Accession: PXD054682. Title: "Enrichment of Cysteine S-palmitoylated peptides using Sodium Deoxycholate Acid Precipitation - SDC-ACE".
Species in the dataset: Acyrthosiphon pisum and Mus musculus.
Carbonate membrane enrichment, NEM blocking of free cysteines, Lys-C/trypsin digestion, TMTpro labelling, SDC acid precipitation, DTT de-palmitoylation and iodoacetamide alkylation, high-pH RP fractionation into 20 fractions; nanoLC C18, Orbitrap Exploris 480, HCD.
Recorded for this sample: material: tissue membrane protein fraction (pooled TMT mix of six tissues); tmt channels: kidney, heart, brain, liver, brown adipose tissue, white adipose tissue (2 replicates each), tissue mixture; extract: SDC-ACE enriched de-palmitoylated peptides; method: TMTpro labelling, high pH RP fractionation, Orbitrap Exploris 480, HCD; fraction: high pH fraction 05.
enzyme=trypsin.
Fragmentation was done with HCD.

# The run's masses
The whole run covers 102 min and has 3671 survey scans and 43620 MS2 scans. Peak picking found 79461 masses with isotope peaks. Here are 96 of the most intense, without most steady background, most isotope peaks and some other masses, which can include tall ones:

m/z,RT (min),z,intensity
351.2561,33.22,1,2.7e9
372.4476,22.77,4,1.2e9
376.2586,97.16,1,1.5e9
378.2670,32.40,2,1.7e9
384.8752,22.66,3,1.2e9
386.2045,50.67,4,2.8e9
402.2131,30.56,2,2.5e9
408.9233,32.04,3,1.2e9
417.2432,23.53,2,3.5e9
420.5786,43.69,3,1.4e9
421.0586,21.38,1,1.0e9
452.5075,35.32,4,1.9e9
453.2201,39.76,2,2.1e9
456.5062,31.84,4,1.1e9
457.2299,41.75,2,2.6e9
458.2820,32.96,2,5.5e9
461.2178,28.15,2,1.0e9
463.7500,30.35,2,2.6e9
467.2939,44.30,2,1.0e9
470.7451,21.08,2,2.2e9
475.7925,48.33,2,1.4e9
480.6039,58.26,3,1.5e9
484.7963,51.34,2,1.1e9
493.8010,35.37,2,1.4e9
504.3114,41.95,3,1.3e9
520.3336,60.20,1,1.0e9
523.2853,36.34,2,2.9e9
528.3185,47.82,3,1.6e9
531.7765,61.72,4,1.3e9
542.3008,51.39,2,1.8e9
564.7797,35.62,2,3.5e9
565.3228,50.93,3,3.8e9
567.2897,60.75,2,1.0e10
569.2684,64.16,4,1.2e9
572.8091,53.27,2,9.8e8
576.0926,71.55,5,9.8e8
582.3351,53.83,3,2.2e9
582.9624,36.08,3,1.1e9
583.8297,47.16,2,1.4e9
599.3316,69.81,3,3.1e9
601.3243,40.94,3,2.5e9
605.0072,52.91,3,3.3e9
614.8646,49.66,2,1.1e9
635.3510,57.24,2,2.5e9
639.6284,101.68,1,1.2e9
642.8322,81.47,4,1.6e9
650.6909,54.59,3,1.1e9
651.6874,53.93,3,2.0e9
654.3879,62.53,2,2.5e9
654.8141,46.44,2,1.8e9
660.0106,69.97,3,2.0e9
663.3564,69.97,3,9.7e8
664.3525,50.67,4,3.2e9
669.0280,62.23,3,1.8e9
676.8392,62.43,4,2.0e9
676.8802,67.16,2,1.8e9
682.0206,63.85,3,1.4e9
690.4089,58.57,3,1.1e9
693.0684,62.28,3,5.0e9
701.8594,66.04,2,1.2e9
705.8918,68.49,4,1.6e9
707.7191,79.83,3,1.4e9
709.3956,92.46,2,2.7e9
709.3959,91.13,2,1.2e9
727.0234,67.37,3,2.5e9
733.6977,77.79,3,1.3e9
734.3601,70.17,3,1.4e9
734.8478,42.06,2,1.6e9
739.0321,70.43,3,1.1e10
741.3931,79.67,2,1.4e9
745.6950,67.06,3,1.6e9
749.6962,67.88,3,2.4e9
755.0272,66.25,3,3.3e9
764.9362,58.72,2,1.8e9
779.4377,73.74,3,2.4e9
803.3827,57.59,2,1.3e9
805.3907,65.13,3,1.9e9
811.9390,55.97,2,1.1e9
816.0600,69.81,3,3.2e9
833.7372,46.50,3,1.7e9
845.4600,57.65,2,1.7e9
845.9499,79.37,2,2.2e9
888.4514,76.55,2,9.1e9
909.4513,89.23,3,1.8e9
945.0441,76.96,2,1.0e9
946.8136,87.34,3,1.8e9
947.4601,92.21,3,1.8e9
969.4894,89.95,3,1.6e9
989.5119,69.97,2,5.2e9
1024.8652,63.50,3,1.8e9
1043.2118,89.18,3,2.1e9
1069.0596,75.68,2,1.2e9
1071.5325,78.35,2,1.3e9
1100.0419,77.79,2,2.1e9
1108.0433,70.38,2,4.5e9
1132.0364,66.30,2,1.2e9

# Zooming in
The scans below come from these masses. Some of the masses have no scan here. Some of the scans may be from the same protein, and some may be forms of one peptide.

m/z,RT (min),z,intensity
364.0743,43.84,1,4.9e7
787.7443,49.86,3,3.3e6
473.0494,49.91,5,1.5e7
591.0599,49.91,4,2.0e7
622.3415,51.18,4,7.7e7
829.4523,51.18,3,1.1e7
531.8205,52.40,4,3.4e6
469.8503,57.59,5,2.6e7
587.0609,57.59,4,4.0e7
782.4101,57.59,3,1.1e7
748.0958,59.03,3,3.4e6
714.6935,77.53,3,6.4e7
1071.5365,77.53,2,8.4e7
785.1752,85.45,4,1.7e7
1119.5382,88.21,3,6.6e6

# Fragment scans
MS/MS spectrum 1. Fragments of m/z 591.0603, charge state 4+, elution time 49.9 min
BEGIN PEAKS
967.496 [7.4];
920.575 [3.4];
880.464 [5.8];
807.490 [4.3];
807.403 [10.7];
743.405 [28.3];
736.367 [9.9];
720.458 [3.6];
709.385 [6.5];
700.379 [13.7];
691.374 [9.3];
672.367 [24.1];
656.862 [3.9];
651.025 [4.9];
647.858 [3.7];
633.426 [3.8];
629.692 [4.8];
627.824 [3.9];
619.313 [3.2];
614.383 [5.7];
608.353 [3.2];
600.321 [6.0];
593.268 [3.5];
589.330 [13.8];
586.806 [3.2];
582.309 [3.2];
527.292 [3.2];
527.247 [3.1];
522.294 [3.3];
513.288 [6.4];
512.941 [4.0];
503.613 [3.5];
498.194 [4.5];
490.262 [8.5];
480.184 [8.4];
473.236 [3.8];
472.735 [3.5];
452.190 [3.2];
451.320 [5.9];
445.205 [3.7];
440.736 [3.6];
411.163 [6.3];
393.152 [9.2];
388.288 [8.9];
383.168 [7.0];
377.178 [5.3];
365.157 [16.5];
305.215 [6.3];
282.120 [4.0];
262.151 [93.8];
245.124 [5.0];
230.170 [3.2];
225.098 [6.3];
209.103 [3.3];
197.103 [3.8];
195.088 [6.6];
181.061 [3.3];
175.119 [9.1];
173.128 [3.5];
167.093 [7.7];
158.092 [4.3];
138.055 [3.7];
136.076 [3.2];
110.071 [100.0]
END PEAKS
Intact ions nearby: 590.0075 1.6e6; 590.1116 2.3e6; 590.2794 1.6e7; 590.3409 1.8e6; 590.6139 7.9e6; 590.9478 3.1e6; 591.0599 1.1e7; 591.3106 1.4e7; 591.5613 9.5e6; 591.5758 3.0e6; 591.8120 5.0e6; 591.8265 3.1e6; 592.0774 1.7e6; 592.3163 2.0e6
Shortlist:
#1 ESGHSLK[TMTpro]SSLSHAM[Oxidation]VIDSR (almost certain)
Fragment annotation: H immonium = 110.071 | y1-NH3 = 158.092 | int GH-CO = 167.093 | y1 = 175.119 | int GH = 195.088 | int HS-CO = 197.103 | int HA = 209.103 | int HS = 225.098 | y2-NH3 = 245.124 | y2 = 262.151 | int SGH = 282.120 | cleaved tag = 305.215 | y3 = 377.178 | a4 = 383.168 | b4-H2O = 393.152 | b4 = 411.163 | y8-CH4SO(2+) = 440.736 | y8(2+) = 472.735 | y4-NH3 = 473.236 | b5-H2O = 480.184 | y4 = 490.262 | b5 = 498.194 | b7-H2O(2+) = 513.288 | b7(2+) = 522.294 | prec-NH3(4+) = 586.806 | y5 = 589.330 | b6-H2O = 593.268 | b9-H2O(2+) = 600.321 | int SLK[TMTpro] = 633.426 | y15(3+) = 651.025 | b10-H2O(2+) = 656.862 | y6-CH4SO = 672.367 | b11-H2O(2+) = 700.379 | b11(2+) = 709.385 | int SLK[TMTpro]S = 720.458 | y6 = 736.367 | y7-CH4SO = 743.405 | y7 = 807.403 | y8-CH4SO = 880.464 | y9-CH4SO = 967.496

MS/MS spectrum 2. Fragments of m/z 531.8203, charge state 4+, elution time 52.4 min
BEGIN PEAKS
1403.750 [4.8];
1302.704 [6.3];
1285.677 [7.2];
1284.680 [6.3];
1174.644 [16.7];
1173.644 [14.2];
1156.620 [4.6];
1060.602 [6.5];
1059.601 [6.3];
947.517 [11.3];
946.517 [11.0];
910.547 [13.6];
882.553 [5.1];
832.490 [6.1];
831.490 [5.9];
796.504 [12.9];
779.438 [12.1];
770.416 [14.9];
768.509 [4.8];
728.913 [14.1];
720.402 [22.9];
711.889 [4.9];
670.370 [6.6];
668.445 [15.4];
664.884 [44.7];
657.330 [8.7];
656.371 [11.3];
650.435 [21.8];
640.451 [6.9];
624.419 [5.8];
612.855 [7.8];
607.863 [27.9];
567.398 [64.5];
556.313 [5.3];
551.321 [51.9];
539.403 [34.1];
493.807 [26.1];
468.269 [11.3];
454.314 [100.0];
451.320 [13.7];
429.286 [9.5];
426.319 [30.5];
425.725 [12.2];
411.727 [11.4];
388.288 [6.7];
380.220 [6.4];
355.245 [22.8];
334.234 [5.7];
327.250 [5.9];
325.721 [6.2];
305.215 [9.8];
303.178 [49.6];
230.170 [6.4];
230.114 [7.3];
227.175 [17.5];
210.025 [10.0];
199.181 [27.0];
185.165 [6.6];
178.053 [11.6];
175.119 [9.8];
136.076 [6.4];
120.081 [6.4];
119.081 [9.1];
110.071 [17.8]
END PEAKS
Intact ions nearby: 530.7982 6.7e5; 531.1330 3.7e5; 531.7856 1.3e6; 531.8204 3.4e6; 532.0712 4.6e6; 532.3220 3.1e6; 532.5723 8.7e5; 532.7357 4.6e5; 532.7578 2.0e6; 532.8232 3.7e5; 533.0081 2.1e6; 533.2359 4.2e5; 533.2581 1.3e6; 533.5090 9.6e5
Shortlist:
#1 RVVVITQNIDELHRK[TMTpro] (almost certain)
Fragment annotation: H immonium = 110.071 | b2-NH3(2+) = 120.081 | int TQ = 230.114 | cleaved tag = 305.215 | b6-H2O(2+) = 325.721 | a3 = 327.250 | b3 = 355.245 | a4 = 426.319 | y4(2+) = 429.286 | y1 = 451.320 | b4 = 454.314 | y5(2+) = 493.807 | a5 = 539.403 | y6(2+) = 551.321 | b5 = 567.398 | y7(2+) = 607.863 | a6 = 640.451 | b6-H2O = 650.435 | y8-NH3(2+) = 656.371 | y8(2+) = 664.884 | b6 = 668.445 | y9-NH3(2+) = 720.402 | y9(2+) = 728.913 | a7 = 768.509 | y10(2+) = 779.438 | b7 = 796.504 | a8 = 882.553 | b8 = 910.547

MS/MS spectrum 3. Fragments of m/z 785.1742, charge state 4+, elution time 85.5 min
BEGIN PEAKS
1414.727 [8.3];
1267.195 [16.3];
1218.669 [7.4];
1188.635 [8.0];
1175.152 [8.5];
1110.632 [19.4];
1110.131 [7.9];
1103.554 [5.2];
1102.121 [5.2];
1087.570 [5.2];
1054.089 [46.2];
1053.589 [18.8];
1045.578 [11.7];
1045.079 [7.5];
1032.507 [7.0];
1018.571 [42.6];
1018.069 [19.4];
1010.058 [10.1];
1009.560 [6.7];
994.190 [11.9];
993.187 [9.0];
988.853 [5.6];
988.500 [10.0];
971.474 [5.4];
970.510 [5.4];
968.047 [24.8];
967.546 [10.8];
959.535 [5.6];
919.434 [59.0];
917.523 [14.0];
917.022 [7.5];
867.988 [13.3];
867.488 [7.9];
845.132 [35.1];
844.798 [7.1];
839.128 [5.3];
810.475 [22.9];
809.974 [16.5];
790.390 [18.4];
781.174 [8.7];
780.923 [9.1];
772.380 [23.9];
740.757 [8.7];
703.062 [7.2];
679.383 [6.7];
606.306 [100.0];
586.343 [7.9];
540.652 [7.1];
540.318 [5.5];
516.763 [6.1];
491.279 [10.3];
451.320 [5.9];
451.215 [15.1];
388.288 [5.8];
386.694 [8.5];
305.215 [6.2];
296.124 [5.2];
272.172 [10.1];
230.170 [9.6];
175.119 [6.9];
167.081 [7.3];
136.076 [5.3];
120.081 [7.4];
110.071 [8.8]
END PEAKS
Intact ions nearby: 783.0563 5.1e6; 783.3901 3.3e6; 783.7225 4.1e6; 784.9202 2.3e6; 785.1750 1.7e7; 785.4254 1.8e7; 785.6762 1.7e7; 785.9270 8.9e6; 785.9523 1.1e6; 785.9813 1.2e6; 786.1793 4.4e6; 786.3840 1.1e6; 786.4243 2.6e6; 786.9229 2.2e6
Shortlist:
#1 [TMTpro]-GEDPSELATTVDK[TMTpro]VVC[Carbamidomethyl]LESARPR (almost certain)
Fragment annotation: y1 = 175.119 | y2 = 272.172 | cleaved tag = 305.215 | b2 = 491.279 | y11(3+) = 540.318 | y11(3+) isotope = 540.652 | y5 = 586.343 | b3 = 606.306 | b5-H2O = 772.380 | prec-NH3(4+) = 780.923 | prec-NH3(4+) isotope = 781.174 | b5 = 790.390 | y11(2+) = 809.974 | y11(2+) isotope = 810.475 | y20(3+) = 844.798 | y12(2+) = 867.488 | y12(2+) isotope = 867.988 | y13(2+) = 917.022 | y13(2+) isotope = 917.523 | b6 = 919.434 | y14(2+) = 967.546 | y14(2+) isotope = 968.047 | y8-NH3 = 971.474 | y8 = 988.500 | y15-NH3(2+) = 1009.560 | y15-NH3(2+) isotope = 1010.058 | y15(2+) = 1018.069 | y15(2+) isotope = 1018.571 | y16-NH3(2+) = 1045.079 | y16-NH3(2+) isotope = 1045.578 | y16(2+) = 1053.589 | y16(2+) isotope = 1054.089 | y9 = 1087.570 | b8 = 1103.554 | y17(2+) = 1110.131 | y17(2+) isotope = 1110.632

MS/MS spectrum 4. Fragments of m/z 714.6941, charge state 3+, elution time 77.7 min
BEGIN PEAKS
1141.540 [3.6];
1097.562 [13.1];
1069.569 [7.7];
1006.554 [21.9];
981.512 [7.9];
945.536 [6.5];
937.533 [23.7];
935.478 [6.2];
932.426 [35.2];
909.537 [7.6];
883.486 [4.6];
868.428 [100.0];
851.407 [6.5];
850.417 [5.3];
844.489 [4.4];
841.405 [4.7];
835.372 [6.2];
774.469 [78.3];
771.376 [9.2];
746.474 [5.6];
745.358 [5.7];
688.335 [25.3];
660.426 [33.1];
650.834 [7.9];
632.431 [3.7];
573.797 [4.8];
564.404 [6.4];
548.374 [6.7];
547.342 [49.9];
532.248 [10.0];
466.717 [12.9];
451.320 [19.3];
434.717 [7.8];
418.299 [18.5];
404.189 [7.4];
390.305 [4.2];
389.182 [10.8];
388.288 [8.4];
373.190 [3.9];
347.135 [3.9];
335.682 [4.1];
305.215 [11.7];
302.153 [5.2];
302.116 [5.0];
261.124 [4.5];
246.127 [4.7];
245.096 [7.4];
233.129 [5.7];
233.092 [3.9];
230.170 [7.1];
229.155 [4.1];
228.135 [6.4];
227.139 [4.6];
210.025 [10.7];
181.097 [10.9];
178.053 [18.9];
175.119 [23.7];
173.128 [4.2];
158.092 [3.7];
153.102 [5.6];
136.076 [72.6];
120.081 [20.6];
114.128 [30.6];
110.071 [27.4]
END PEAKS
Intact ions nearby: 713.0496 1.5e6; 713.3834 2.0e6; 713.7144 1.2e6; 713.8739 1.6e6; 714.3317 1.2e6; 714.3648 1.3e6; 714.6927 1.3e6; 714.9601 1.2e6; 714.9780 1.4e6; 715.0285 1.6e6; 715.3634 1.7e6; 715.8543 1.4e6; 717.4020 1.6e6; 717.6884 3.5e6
Shortlist:
#1 [TMTpro]-LELNYC[Carbamidomethyl]IPM[Oxidation]GVQGGDR (almost certain)
Fragment annotation: Y immonium = 136.076 | y1-NH3 = 158.092 | y1 = 175.119 | int LN = 228.135 | int PM[Oxidation] = 245.096 | int PM[Oxidation]G = 302.116 | cleaved tag = 305.215 | a1 = 390.305 | y4 = 404.189 | b1 = 418.299 | y9-CH4SO(2+) = 434.717 | y9(2+) = 466.717 | y5 = 532.248 | b2 = 547.342 | a3 = 632.431 | b3 = 660.426 | y7 = 688.335 | a4 = 746.474 | y8-CH4SO = 771.376 | b4 = 774.469 | y8 = 835.372 | y9-CH4SO = 868.428 | a5 = 909.537 | y9 = 932.426 | b5 = 937.533 | y10-CH4SO = 981.512 | a6 = 1069.569 | b6 = 1097.562 | y11-CH4SO = 1141.540

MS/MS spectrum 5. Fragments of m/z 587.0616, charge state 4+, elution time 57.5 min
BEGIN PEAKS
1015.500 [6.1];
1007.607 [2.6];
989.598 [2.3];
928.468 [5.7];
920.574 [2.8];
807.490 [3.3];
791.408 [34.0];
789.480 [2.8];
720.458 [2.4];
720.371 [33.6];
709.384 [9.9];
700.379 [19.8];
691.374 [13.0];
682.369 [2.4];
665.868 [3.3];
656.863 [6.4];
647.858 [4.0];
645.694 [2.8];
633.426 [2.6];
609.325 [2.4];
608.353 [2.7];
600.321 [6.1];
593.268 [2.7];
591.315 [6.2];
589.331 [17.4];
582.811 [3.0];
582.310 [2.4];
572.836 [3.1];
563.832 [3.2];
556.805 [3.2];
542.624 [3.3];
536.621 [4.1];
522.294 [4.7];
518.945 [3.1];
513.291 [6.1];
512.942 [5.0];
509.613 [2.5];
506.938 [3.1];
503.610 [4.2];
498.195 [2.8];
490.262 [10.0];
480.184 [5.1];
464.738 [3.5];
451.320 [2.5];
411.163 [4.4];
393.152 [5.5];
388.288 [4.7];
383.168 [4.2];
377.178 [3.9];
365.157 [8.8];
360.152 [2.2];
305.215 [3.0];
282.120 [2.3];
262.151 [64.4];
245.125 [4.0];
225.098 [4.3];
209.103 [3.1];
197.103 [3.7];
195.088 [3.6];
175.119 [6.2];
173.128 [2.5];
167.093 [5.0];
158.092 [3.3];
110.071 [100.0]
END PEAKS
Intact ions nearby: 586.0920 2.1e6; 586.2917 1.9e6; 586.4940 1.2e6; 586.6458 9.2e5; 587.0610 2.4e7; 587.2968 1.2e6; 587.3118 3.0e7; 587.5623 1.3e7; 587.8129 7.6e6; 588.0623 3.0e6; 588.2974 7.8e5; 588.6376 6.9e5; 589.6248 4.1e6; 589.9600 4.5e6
Compared with scan 1, the neutral mass is about 15.99 Da lighter. Shared peaks include that scan's b5, b7(2+), b11(2+), y1, y2, y3, y4 and y5. Shifted by that mass, divided by the ion's charge: scan 1's y6 to 720.371, y7 to 791.408, y8(2+) to 464.738, y15(3+) to 645.694.
Shortlist:
#1 ESGHSLK[TMTpro]SSLSHAMVIDSR (almost certain)
Fragment annotation: H immonium = 110.071 | y1-NH3 = 158.092 | int GH-CO = 167.093 | y1 = 175.119 | int GH = 195.088 | int HS-CO = 197.103 | int HA = 209.103 | int HS = 225.098 | y2-NH3 = 245.125 | y2 = 262.151 | int SGH = 282.120 | cleaved tag = 305.215 | y3-NH3 = 360.152 | y3 = 377.178 | a4 = 383.168 | b4-H2O = 393.152 | b4 = 411.163 | y8(2+) = 464.738 | b5-H2O = 480.184 | y4 = 490.262 | b5 = 498.195 | b7-H2O(2+) = 513.291 | b12(3+) = 518.945 | b7(2+) = 522.294 | b13(3+) = 542.624 | b8-H2O(2+) = 556.805 | y5 = 589.331 | b6-H2O = 593.268 | b9-H2O(2+) = 600.321 | b9(2+) = 609.325 | int SLK[TMTpro] = 633.426 | y15(3+) = 645.694 | b10-H2O(2+) = 656.863 | b10(2+) = 665.868 | y16(3+) = 691.374 | b11-H2O(2+) = 700.379 | b11(2+) = 709.384 | y6 = 720.371 | int SLK[TMTpro]S = 720.458 | y7 = 791.408 | y8 = 928.468 | y9 = 1015.500

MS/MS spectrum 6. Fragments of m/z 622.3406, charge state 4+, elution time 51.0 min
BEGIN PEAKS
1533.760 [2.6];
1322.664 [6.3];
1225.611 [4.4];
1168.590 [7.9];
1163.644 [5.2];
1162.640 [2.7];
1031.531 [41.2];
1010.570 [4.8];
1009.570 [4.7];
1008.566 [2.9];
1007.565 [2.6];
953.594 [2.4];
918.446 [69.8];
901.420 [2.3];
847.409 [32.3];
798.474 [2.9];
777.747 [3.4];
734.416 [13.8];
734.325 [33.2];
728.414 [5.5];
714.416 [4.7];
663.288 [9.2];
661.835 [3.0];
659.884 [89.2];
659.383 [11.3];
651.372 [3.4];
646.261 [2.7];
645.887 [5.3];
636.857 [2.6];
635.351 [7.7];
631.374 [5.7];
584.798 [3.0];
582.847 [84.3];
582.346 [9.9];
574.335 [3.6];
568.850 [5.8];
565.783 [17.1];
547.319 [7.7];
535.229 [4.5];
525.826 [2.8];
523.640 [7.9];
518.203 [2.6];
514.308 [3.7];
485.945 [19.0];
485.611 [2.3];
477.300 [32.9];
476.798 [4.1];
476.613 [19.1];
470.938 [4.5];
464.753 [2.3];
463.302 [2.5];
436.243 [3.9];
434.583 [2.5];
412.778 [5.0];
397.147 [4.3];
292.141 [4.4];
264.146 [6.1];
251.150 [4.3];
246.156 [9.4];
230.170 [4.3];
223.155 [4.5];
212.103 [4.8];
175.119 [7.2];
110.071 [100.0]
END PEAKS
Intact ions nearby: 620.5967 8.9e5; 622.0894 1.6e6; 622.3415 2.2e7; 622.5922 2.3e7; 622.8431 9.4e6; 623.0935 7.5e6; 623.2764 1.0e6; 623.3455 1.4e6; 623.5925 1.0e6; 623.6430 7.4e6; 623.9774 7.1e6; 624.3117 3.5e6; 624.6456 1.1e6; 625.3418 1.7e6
Shortlist:
#1 [TMTpro]-SK[TMTpro]EPNPGHLAIAQC[Carbamidomethyl]EAR (almost certain)
Fragment annotation: H immonium = 110.071 | y1 = 175.119 | int PN = 212.103 | int HL-CO = 223.155 | y2 = 246.156 | int HL = 251.150 | int PGH = 292.141 | b2(2+) = 412.778 | b3(2+) = 477.300 | b8(3+) = 485.945 | y4-NH3 = 518.203 | b9(3+) = 523.640 | b4(2+) = 525.826 | y4 = 535.229 | b10(3+) = 547.319 | b5-NH3(2+) = 574.335 | b5(2+) = 582.847 | y10(2+) = 584.798 | b6(2+) = 631.374 | y5-NH3 = 646.261 | b7(2+) = 659.884 | y12(2+) = 661.835 | y5 = 663.288 | b8(2+) = 728.414 | y6 = 734.325 | y7 = 847.409 | y8-NH3 = 901.420 | y8 = 918.446 | b3 = 953.594 | y9 = 1031.531 | y10 = 1168.590 | y11 = 1225.611 | y12 = 1322.664 | y14 = 1533.760

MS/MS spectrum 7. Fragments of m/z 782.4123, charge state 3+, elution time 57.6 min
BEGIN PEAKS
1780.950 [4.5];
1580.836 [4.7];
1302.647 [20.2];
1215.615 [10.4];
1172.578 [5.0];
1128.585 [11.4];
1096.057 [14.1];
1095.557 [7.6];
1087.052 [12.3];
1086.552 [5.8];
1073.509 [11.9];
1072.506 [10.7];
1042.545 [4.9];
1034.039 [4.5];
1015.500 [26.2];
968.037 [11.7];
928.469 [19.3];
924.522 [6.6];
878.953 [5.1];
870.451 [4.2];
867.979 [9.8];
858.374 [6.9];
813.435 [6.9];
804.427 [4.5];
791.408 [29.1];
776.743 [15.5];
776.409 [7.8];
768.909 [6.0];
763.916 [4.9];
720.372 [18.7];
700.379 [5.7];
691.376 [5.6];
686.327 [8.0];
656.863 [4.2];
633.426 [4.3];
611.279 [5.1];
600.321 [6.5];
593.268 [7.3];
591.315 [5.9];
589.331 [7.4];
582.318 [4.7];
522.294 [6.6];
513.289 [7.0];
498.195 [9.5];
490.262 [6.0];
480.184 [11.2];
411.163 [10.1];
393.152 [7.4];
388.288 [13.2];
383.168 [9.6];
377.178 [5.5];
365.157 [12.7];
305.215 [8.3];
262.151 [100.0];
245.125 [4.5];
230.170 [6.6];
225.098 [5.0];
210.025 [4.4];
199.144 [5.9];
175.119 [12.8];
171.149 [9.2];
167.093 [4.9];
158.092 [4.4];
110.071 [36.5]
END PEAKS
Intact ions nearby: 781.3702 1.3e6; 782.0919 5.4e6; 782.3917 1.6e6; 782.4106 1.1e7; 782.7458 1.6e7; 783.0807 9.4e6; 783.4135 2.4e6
The same neutral mass as scan 5, at another charge and at about the same time. The peaks in common include that scan's y3, y4, y5, y6, y7, y8, y9 and y16(3+).
Shortlist:
#1 ESGHSLK[TMTpro]SSLSHAMVIDSR (almost certain)
Fragment annotation: H immonium = 110.071 | y1-NH3 = 158.092 | y1 = 175.119 | int HS = 225.098 | y2-NH3 = 245.125 | y2 = 262.151 | cleaved tag = 305.215 | y3 = 377.178 | a4 = 383.168 | b4-H2O = 393.152 | b4 = 411.163 | b5-H2O = 480.184 | y4 = 490.262 | b5 = 498.195 | b7-H2O(2+) = 513.289 | b7(2+) = 522.294 | y5 = 589.331 | b6-H2O = 593.268 | b9-H2O(2+) = 600.321 | b6 = 611.279 | int SLK[TMTpro] = 633.426 | b10-H2O(2+) = 656.863 | y16(3+) = 691.376 | b11-H2O(2+) = 700.379 | y6 = 720.372 | b12-H2O(2+) = 768.909 | prec-H2O(3+) = 776.409 | prec-NH3(3+) = 776.743 | y7 = 791.408 | b13-H2O(2+) = 804.427 | b13(2+) = 813.435 | y13(2+) = 867.979 | b14(2+) = 878.953 | y14(2+) = 924.522 | y8 = 928.469 | y15(2+) = 968.037 | y9 = 1015.500 | b17-NH3(2+) = 1034.039 | b17(2+) = 1042.545 | y10 = 1128.585 | y11 = 1215.615 | y12 = 1302.647

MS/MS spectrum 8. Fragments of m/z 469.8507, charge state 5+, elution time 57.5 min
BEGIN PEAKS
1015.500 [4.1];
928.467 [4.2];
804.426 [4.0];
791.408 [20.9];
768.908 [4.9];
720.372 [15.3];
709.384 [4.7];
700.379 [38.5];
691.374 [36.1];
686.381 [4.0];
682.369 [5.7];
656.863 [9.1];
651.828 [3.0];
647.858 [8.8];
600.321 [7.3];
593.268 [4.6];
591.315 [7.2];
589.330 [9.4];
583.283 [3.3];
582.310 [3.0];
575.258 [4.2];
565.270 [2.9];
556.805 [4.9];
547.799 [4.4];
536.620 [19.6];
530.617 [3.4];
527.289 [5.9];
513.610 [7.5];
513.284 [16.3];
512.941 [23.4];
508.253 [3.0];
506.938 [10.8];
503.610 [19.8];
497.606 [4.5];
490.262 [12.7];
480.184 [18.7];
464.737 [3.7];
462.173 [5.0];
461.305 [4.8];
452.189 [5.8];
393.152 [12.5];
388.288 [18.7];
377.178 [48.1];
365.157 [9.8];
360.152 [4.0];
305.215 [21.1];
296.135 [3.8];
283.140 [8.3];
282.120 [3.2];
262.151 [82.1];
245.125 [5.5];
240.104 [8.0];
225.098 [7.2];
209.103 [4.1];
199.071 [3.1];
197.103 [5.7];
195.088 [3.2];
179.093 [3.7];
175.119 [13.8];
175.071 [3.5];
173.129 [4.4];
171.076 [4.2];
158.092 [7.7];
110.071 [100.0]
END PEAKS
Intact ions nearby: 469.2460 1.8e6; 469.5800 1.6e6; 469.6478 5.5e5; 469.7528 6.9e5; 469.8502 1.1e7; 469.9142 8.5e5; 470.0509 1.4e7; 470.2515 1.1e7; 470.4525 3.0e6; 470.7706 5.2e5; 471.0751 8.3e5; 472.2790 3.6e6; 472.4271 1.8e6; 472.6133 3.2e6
The same neutral mass as scan 5, at another charge and at about the same time. The peaks in common include scan 5's y4, y5, y6, y7, y8, y8(2+), y9 and y16(3+).
Shortlist:
#1 ESGHSLK[TMTpro]SSLSHAMVIDSR (almost certain)
Fragment annotation: H immonium = 110.071 | y1-NH3 = 158.092 | int SS = 175.071 | y1 = 175.119 | int GH = 195.088 | int HS-CO = 197.103 | b2-H2O = 199.071 | int HA = 209.103 | int HS = 225.098 | y2-NH3 = 245.125 | y2 = 262.151 | int SGH = 282.120 | int SHA = 296.135 | cleaved tag = 305.215 | y3-NH3 = 360.152 | y3 = 377.178 | b4-H2O = 393.152 | y8(2+) = 464.737 | b5-H2O = 480.184 | y4 = 490.262 | y9(2+) = 508.253 | b7-H2O(2+) = 513.284 | b8-H2O(2+) = 556.805 | y5 = 589.330 | b6-H2O = 593.268 | b9-H2O(2+) = 600.321 | y12(2+) = 651.828 | b10-H2O(2+) = 656.863 | y16(3+) = 691.374 | b11-H2O(2+) = 700.379 | b11(2+) = 709.384 | y6 = 720.372 | b12-H2O(2+) = 768.908 | y7 = 791.408 | b13-H2O(2+) = 804.426 | y8 = 928.467 | y9 = 1015.500

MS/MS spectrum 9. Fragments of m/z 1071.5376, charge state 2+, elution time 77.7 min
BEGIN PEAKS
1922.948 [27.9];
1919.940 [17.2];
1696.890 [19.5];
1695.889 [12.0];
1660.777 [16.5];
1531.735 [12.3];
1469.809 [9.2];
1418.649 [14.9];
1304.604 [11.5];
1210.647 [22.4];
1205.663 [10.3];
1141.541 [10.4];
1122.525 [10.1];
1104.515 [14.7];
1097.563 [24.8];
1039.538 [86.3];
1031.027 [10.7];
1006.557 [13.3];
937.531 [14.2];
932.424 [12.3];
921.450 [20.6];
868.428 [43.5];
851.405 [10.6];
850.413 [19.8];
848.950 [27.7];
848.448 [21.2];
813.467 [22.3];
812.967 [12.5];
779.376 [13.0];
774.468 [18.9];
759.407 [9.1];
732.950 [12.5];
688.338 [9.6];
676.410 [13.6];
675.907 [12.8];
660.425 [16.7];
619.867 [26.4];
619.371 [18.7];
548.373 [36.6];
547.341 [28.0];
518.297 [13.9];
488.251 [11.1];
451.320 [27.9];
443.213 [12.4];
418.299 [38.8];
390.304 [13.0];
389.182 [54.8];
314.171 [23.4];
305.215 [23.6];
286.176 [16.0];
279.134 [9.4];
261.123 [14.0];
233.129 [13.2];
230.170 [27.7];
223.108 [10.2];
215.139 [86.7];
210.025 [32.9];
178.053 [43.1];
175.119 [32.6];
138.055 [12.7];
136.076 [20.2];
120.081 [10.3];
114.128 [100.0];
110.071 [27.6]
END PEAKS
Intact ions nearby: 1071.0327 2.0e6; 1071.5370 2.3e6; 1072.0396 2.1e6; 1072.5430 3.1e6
Same neutral mass as scan 4, in a different charge state and at about the same time. The peaks in common include that scan's b2, b3, b4, b5, b6, y1, y7 and y9.
Shortlist:
#1 [TMTpro]-LELNYC[Carbamidomethyl]IPM[Oxidation]GVQGGDR (almost certain)
Fragment annotation: Y immonium = 136.076 | y1 = 175.119 | cleaved tag = 305.215 | a1 = 390.304 | b1 = 418.299 | b2 = 547.341 | b3 = 660.425 | y7 = 688.338 | b4 = 774.468 | y9-CH4SO = 868.428 | y9 = 932.424 | b5 = 937.531 | prec-CH4SO(2+) = 1039.538 | b6 = 1097.563 | y11-CH4SO = 1141.541 | b7 = 1210.647 | y12-CH4SO = 1304.604 | y13-CH4SO = 1418.649 | y14-CH4SO = 1531.735 | y15-CH4SO = 1660.777

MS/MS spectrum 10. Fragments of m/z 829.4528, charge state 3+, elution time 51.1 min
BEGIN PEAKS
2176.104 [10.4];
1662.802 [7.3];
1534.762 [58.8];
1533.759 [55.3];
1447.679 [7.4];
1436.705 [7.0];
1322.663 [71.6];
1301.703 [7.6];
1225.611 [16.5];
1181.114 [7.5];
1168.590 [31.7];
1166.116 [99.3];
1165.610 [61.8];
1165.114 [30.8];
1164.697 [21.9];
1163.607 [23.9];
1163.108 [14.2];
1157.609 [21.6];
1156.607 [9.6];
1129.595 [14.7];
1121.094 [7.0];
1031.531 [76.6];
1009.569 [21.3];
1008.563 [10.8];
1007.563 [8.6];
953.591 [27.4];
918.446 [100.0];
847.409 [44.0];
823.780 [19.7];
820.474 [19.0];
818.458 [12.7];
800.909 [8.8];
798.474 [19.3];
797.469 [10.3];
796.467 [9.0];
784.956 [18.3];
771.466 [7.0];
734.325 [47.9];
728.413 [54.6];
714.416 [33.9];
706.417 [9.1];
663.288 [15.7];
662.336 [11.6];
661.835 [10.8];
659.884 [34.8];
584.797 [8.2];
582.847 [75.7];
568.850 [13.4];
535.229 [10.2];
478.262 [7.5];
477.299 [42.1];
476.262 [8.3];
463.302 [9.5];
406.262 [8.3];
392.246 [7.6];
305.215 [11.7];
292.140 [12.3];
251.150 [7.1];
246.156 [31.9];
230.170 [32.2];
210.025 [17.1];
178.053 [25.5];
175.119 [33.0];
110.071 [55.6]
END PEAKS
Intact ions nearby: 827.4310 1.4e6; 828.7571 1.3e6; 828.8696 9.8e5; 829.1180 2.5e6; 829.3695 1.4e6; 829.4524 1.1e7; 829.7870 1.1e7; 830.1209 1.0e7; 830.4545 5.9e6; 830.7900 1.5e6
The same neutral mass as scan 6, in a different charge state and at about the same time. Shared peaks include that scan's y8, y9, y10, y10(2+), y11, y12, y12(2+) and y14.
Shortlist:
#1 [TMTpro]-SK[TMTpro]EPNPGHLAIAQC[Carbamidomethyl]EAR (almost certain)
Fragment annotation: H immonium = 110.071 | y1 = 175.119 | y2 = 246.156 | int HL = 251.150 | int PGH = 292.140 | cleaved tag = 305.215 | b1 = 392.246 | int PGHLA = 476.262 | b3(2+) = 477.299 | y4 = 535.229 | b5(2+) = 582.847 | y10(2+) = 584.797 | b7(2+) = 659.884 | y12(2+) = 661.835 | y12(2+) isotope = 662.336 | y5 = 663.288 | b8(2+) = 728.413 | y6 = 734.325 | b9(2+) = 784.956 | b10(2+) = 820.474 | prec-NH3(3+) = 823.780 | y7 = 847.409 | y8 = 918.446 | b3 = 953.591 | y9 = 1031.531 | b15(2+) = 1121.094 | b5 = 1164.697 | y10 = 1168.590 | y11 = 1225.611 | y12 = 1322.663 | y13 = 1436.705 | y14 = 1533.759 | y14 isotope = 1534.762 | y15 = 1662.802

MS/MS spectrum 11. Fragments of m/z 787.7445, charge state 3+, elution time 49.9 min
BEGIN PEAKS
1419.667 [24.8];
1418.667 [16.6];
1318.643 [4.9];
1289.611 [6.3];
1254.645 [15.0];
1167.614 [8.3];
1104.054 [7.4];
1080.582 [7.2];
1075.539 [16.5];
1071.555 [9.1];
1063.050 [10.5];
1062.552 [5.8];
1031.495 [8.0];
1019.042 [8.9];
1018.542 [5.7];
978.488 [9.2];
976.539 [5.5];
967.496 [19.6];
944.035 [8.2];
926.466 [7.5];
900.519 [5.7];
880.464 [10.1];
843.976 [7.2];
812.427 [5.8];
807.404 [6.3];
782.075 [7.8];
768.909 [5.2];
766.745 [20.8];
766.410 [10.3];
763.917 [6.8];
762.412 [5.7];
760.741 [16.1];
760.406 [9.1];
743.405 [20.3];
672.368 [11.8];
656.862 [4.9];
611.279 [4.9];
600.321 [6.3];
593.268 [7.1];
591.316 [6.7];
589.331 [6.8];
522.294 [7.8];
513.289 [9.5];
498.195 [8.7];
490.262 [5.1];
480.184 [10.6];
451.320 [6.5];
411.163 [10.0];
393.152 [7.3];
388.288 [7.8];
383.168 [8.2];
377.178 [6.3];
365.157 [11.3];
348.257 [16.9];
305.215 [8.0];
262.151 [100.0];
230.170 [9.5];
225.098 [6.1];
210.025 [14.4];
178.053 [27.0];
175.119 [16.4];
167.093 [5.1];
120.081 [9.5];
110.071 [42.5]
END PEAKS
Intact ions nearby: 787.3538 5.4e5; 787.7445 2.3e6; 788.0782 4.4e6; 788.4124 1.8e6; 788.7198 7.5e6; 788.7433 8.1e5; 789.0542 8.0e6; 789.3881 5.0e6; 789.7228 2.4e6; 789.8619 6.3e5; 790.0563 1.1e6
The same neutral mass as scan 1, at another charge and at about the same time. Recurring here: that scan's b5, b7(2+), y1, y2, y3, y4, y5 and y7.
Shortlist:
#1 ESGHSLK[TMTpro]SSLSHAM[Oxidation]VIDSR (almost certain)
Fragment annotation: H immonium = 110.071 | y1 = 175.119 | y2 = 262.151 | cleaved tag = 305.215 | y3 = 377.178 | a4 = 383.168 | b4-H2O = 393.152 | b4 = 411.163 | b5-H2O = 480.184 | y4 = 490.262 | b5 = 498.195 | b7-H2O(2+) = 513.289 | b7(2+) = 522.294 | y5 = 589.331 | b6-H2O = 593.268 | b9-H2O(2+) = 600.321 | b6 = 611.279 | b10-H2O(2+) = 656.862 | y6-CH4SO = 672.368 | y7-CH4SO = 743.405 | prec-CH4SO(3+) = 766.410 | prec-CH4SO(3+) isotope = 766.745 | b12-H2O(2+) = 768.909 | prec-NH3(3+) = 782.075 | y7 = 807.404 | y8-CH4SO = 880.464 | y9-CH4SO = 967.496 | y9 = 1031.495 | y10-CH4SO = 1080.582 | y11-CH4SO = 1167.614 | y12-CH4SO = 1254.645 | y12 = 1318.643

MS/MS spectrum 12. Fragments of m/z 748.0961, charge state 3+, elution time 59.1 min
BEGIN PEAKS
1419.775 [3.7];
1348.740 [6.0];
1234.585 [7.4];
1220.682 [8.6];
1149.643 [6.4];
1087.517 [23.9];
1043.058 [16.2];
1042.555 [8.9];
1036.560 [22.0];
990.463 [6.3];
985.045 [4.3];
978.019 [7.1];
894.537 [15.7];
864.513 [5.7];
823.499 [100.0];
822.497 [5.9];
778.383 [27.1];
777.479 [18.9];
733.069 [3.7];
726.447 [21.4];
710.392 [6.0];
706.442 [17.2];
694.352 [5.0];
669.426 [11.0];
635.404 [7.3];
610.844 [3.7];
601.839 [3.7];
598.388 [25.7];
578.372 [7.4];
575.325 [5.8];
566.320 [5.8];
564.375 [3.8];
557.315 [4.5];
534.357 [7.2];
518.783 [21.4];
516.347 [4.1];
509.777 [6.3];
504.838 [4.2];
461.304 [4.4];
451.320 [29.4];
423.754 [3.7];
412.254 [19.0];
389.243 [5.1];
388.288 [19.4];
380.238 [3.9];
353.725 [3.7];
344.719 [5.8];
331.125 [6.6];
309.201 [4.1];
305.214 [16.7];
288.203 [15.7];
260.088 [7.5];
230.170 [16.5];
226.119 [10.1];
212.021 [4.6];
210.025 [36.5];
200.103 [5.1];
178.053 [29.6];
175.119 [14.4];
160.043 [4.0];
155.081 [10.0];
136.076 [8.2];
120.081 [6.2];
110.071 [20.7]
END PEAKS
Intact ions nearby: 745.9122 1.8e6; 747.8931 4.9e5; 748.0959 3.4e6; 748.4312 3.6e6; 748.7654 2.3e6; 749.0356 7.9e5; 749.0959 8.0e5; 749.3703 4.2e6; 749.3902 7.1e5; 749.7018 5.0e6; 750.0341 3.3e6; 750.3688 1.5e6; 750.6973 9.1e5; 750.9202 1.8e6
Shortlist:
#1 K[TMTpro]TTAASGDLAQAPGAFK[TMTpro] (almost certain)
Fragment annotation: F immonium = 120.081 | int PG = 155.081 | int AQ = 200.103 | int APG = 226.119 | int SGD = 260.088 | cleaved tag = 305.214 | b3-H2O(2+) = 309.201 | int ASGD = 331.125 | b4-H2O(2+) = 344.719 | b4(2+) = 353.725 | b5-H2O(2+) = 380.238 | b5(2+) = 389.243 | y5(2+) = 412.254 | b6-H2O(2+) = 423.754 | y1 = 451.320 | b8-H2O(2+) = 509.777 | b2-H2O = 516.347 | b8(2+) = 518.783 | b2 = 534.357 | b9-H2O(2+) = 566.320 | b9(2+) = 575.325 | y2 = 598.388 | b10-H2O(2+) = 601.839 | b10(2+) = 610.844 | b3 = 635.404 | y3 = 669.426 | b4 = 706.442 | b12(2+) = 710.392 | y4 = 726.447 | b5 = 777.479 | y5 = 823.499 | b6 = 864.513 | y6 = 894.537 | b8 = 1036.560 | b9 = 1149.643 | b10 = 1220.682 | b11 = 1348.740 | b12 = 1419.775

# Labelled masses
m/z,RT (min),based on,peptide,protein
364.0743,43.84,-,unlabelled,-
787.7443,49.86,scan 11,ESGHSLK[TMTpro]SSLSHAM[Oxidation]VIDSR,Samm50
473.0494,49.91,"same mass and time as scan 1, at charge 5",ESGHSLK[TMTpro]SSLSHAM[Oxidation]VIDSR,Samm50
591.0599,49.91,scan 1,ESGHSLK[TMTpro]SSLSHAM[Oxidation]VIDSR,Samm50
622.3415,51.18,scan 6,[TMTpro]-SK[TMTpro]EPNPGHLAIAQC[Carbamidomethyl]EAR,Sirt5
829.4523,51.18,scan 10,[TMTpro]-SK[TMTpro]EPNPGHLAIAQC[Carbamidomethyl]EAR,Sirt5
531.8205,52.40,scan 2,RVVVITQNIDELHRK[TMTpro],Sirt5
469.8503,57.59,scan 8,ESGHSLK[TMTpro]SSLSHAMVIDSR,Samm50
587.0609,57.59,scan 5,ESGHSLK[TMTpro]SSLSHAMVIDSR,Samm50
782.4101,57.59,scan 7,ESGHSLK[TMTpro]SSLSHAMVIDSR,Samm50
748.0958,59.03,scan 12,K[TMTpro]TTAASGDLAQAPGAFK[TMTpro],Map2
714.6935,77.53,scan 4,[TMTpro]-LELNYC[Carbamidomethyl]IPM[Oxidation]GVQGGDR,Samm50
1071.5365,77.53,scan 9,[TMTpro]-LELNYC[Carbamidomethyl]IPM[Oxidation]GVQGGDR,Samm50
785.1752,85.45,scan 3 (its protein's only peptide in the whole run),[TMTpro]-GEDPSELATTVDK[TMTpro]VVC[Carbamidomethyl]LESARPR,Lemd2 (rests on one peptide)
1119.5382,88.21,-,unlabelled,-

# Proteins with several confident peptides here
- Scans 1, 4, 5, 7, 8, 9 and 11: 2 peptides of Sorting and assembly machinery component 50 homolog (Samm50, Q8BGH2). These scans cover residues 249-267 and 440-455 of its 469 residues.
- Scans 2, 6 and 10: 2 peptides of NAD-dependent protein deacylase sirtuin-5, mitochondrial (Sirt5, Q8K2C6). These scans cover residues 111-127 and 134-148 of its 310 residues.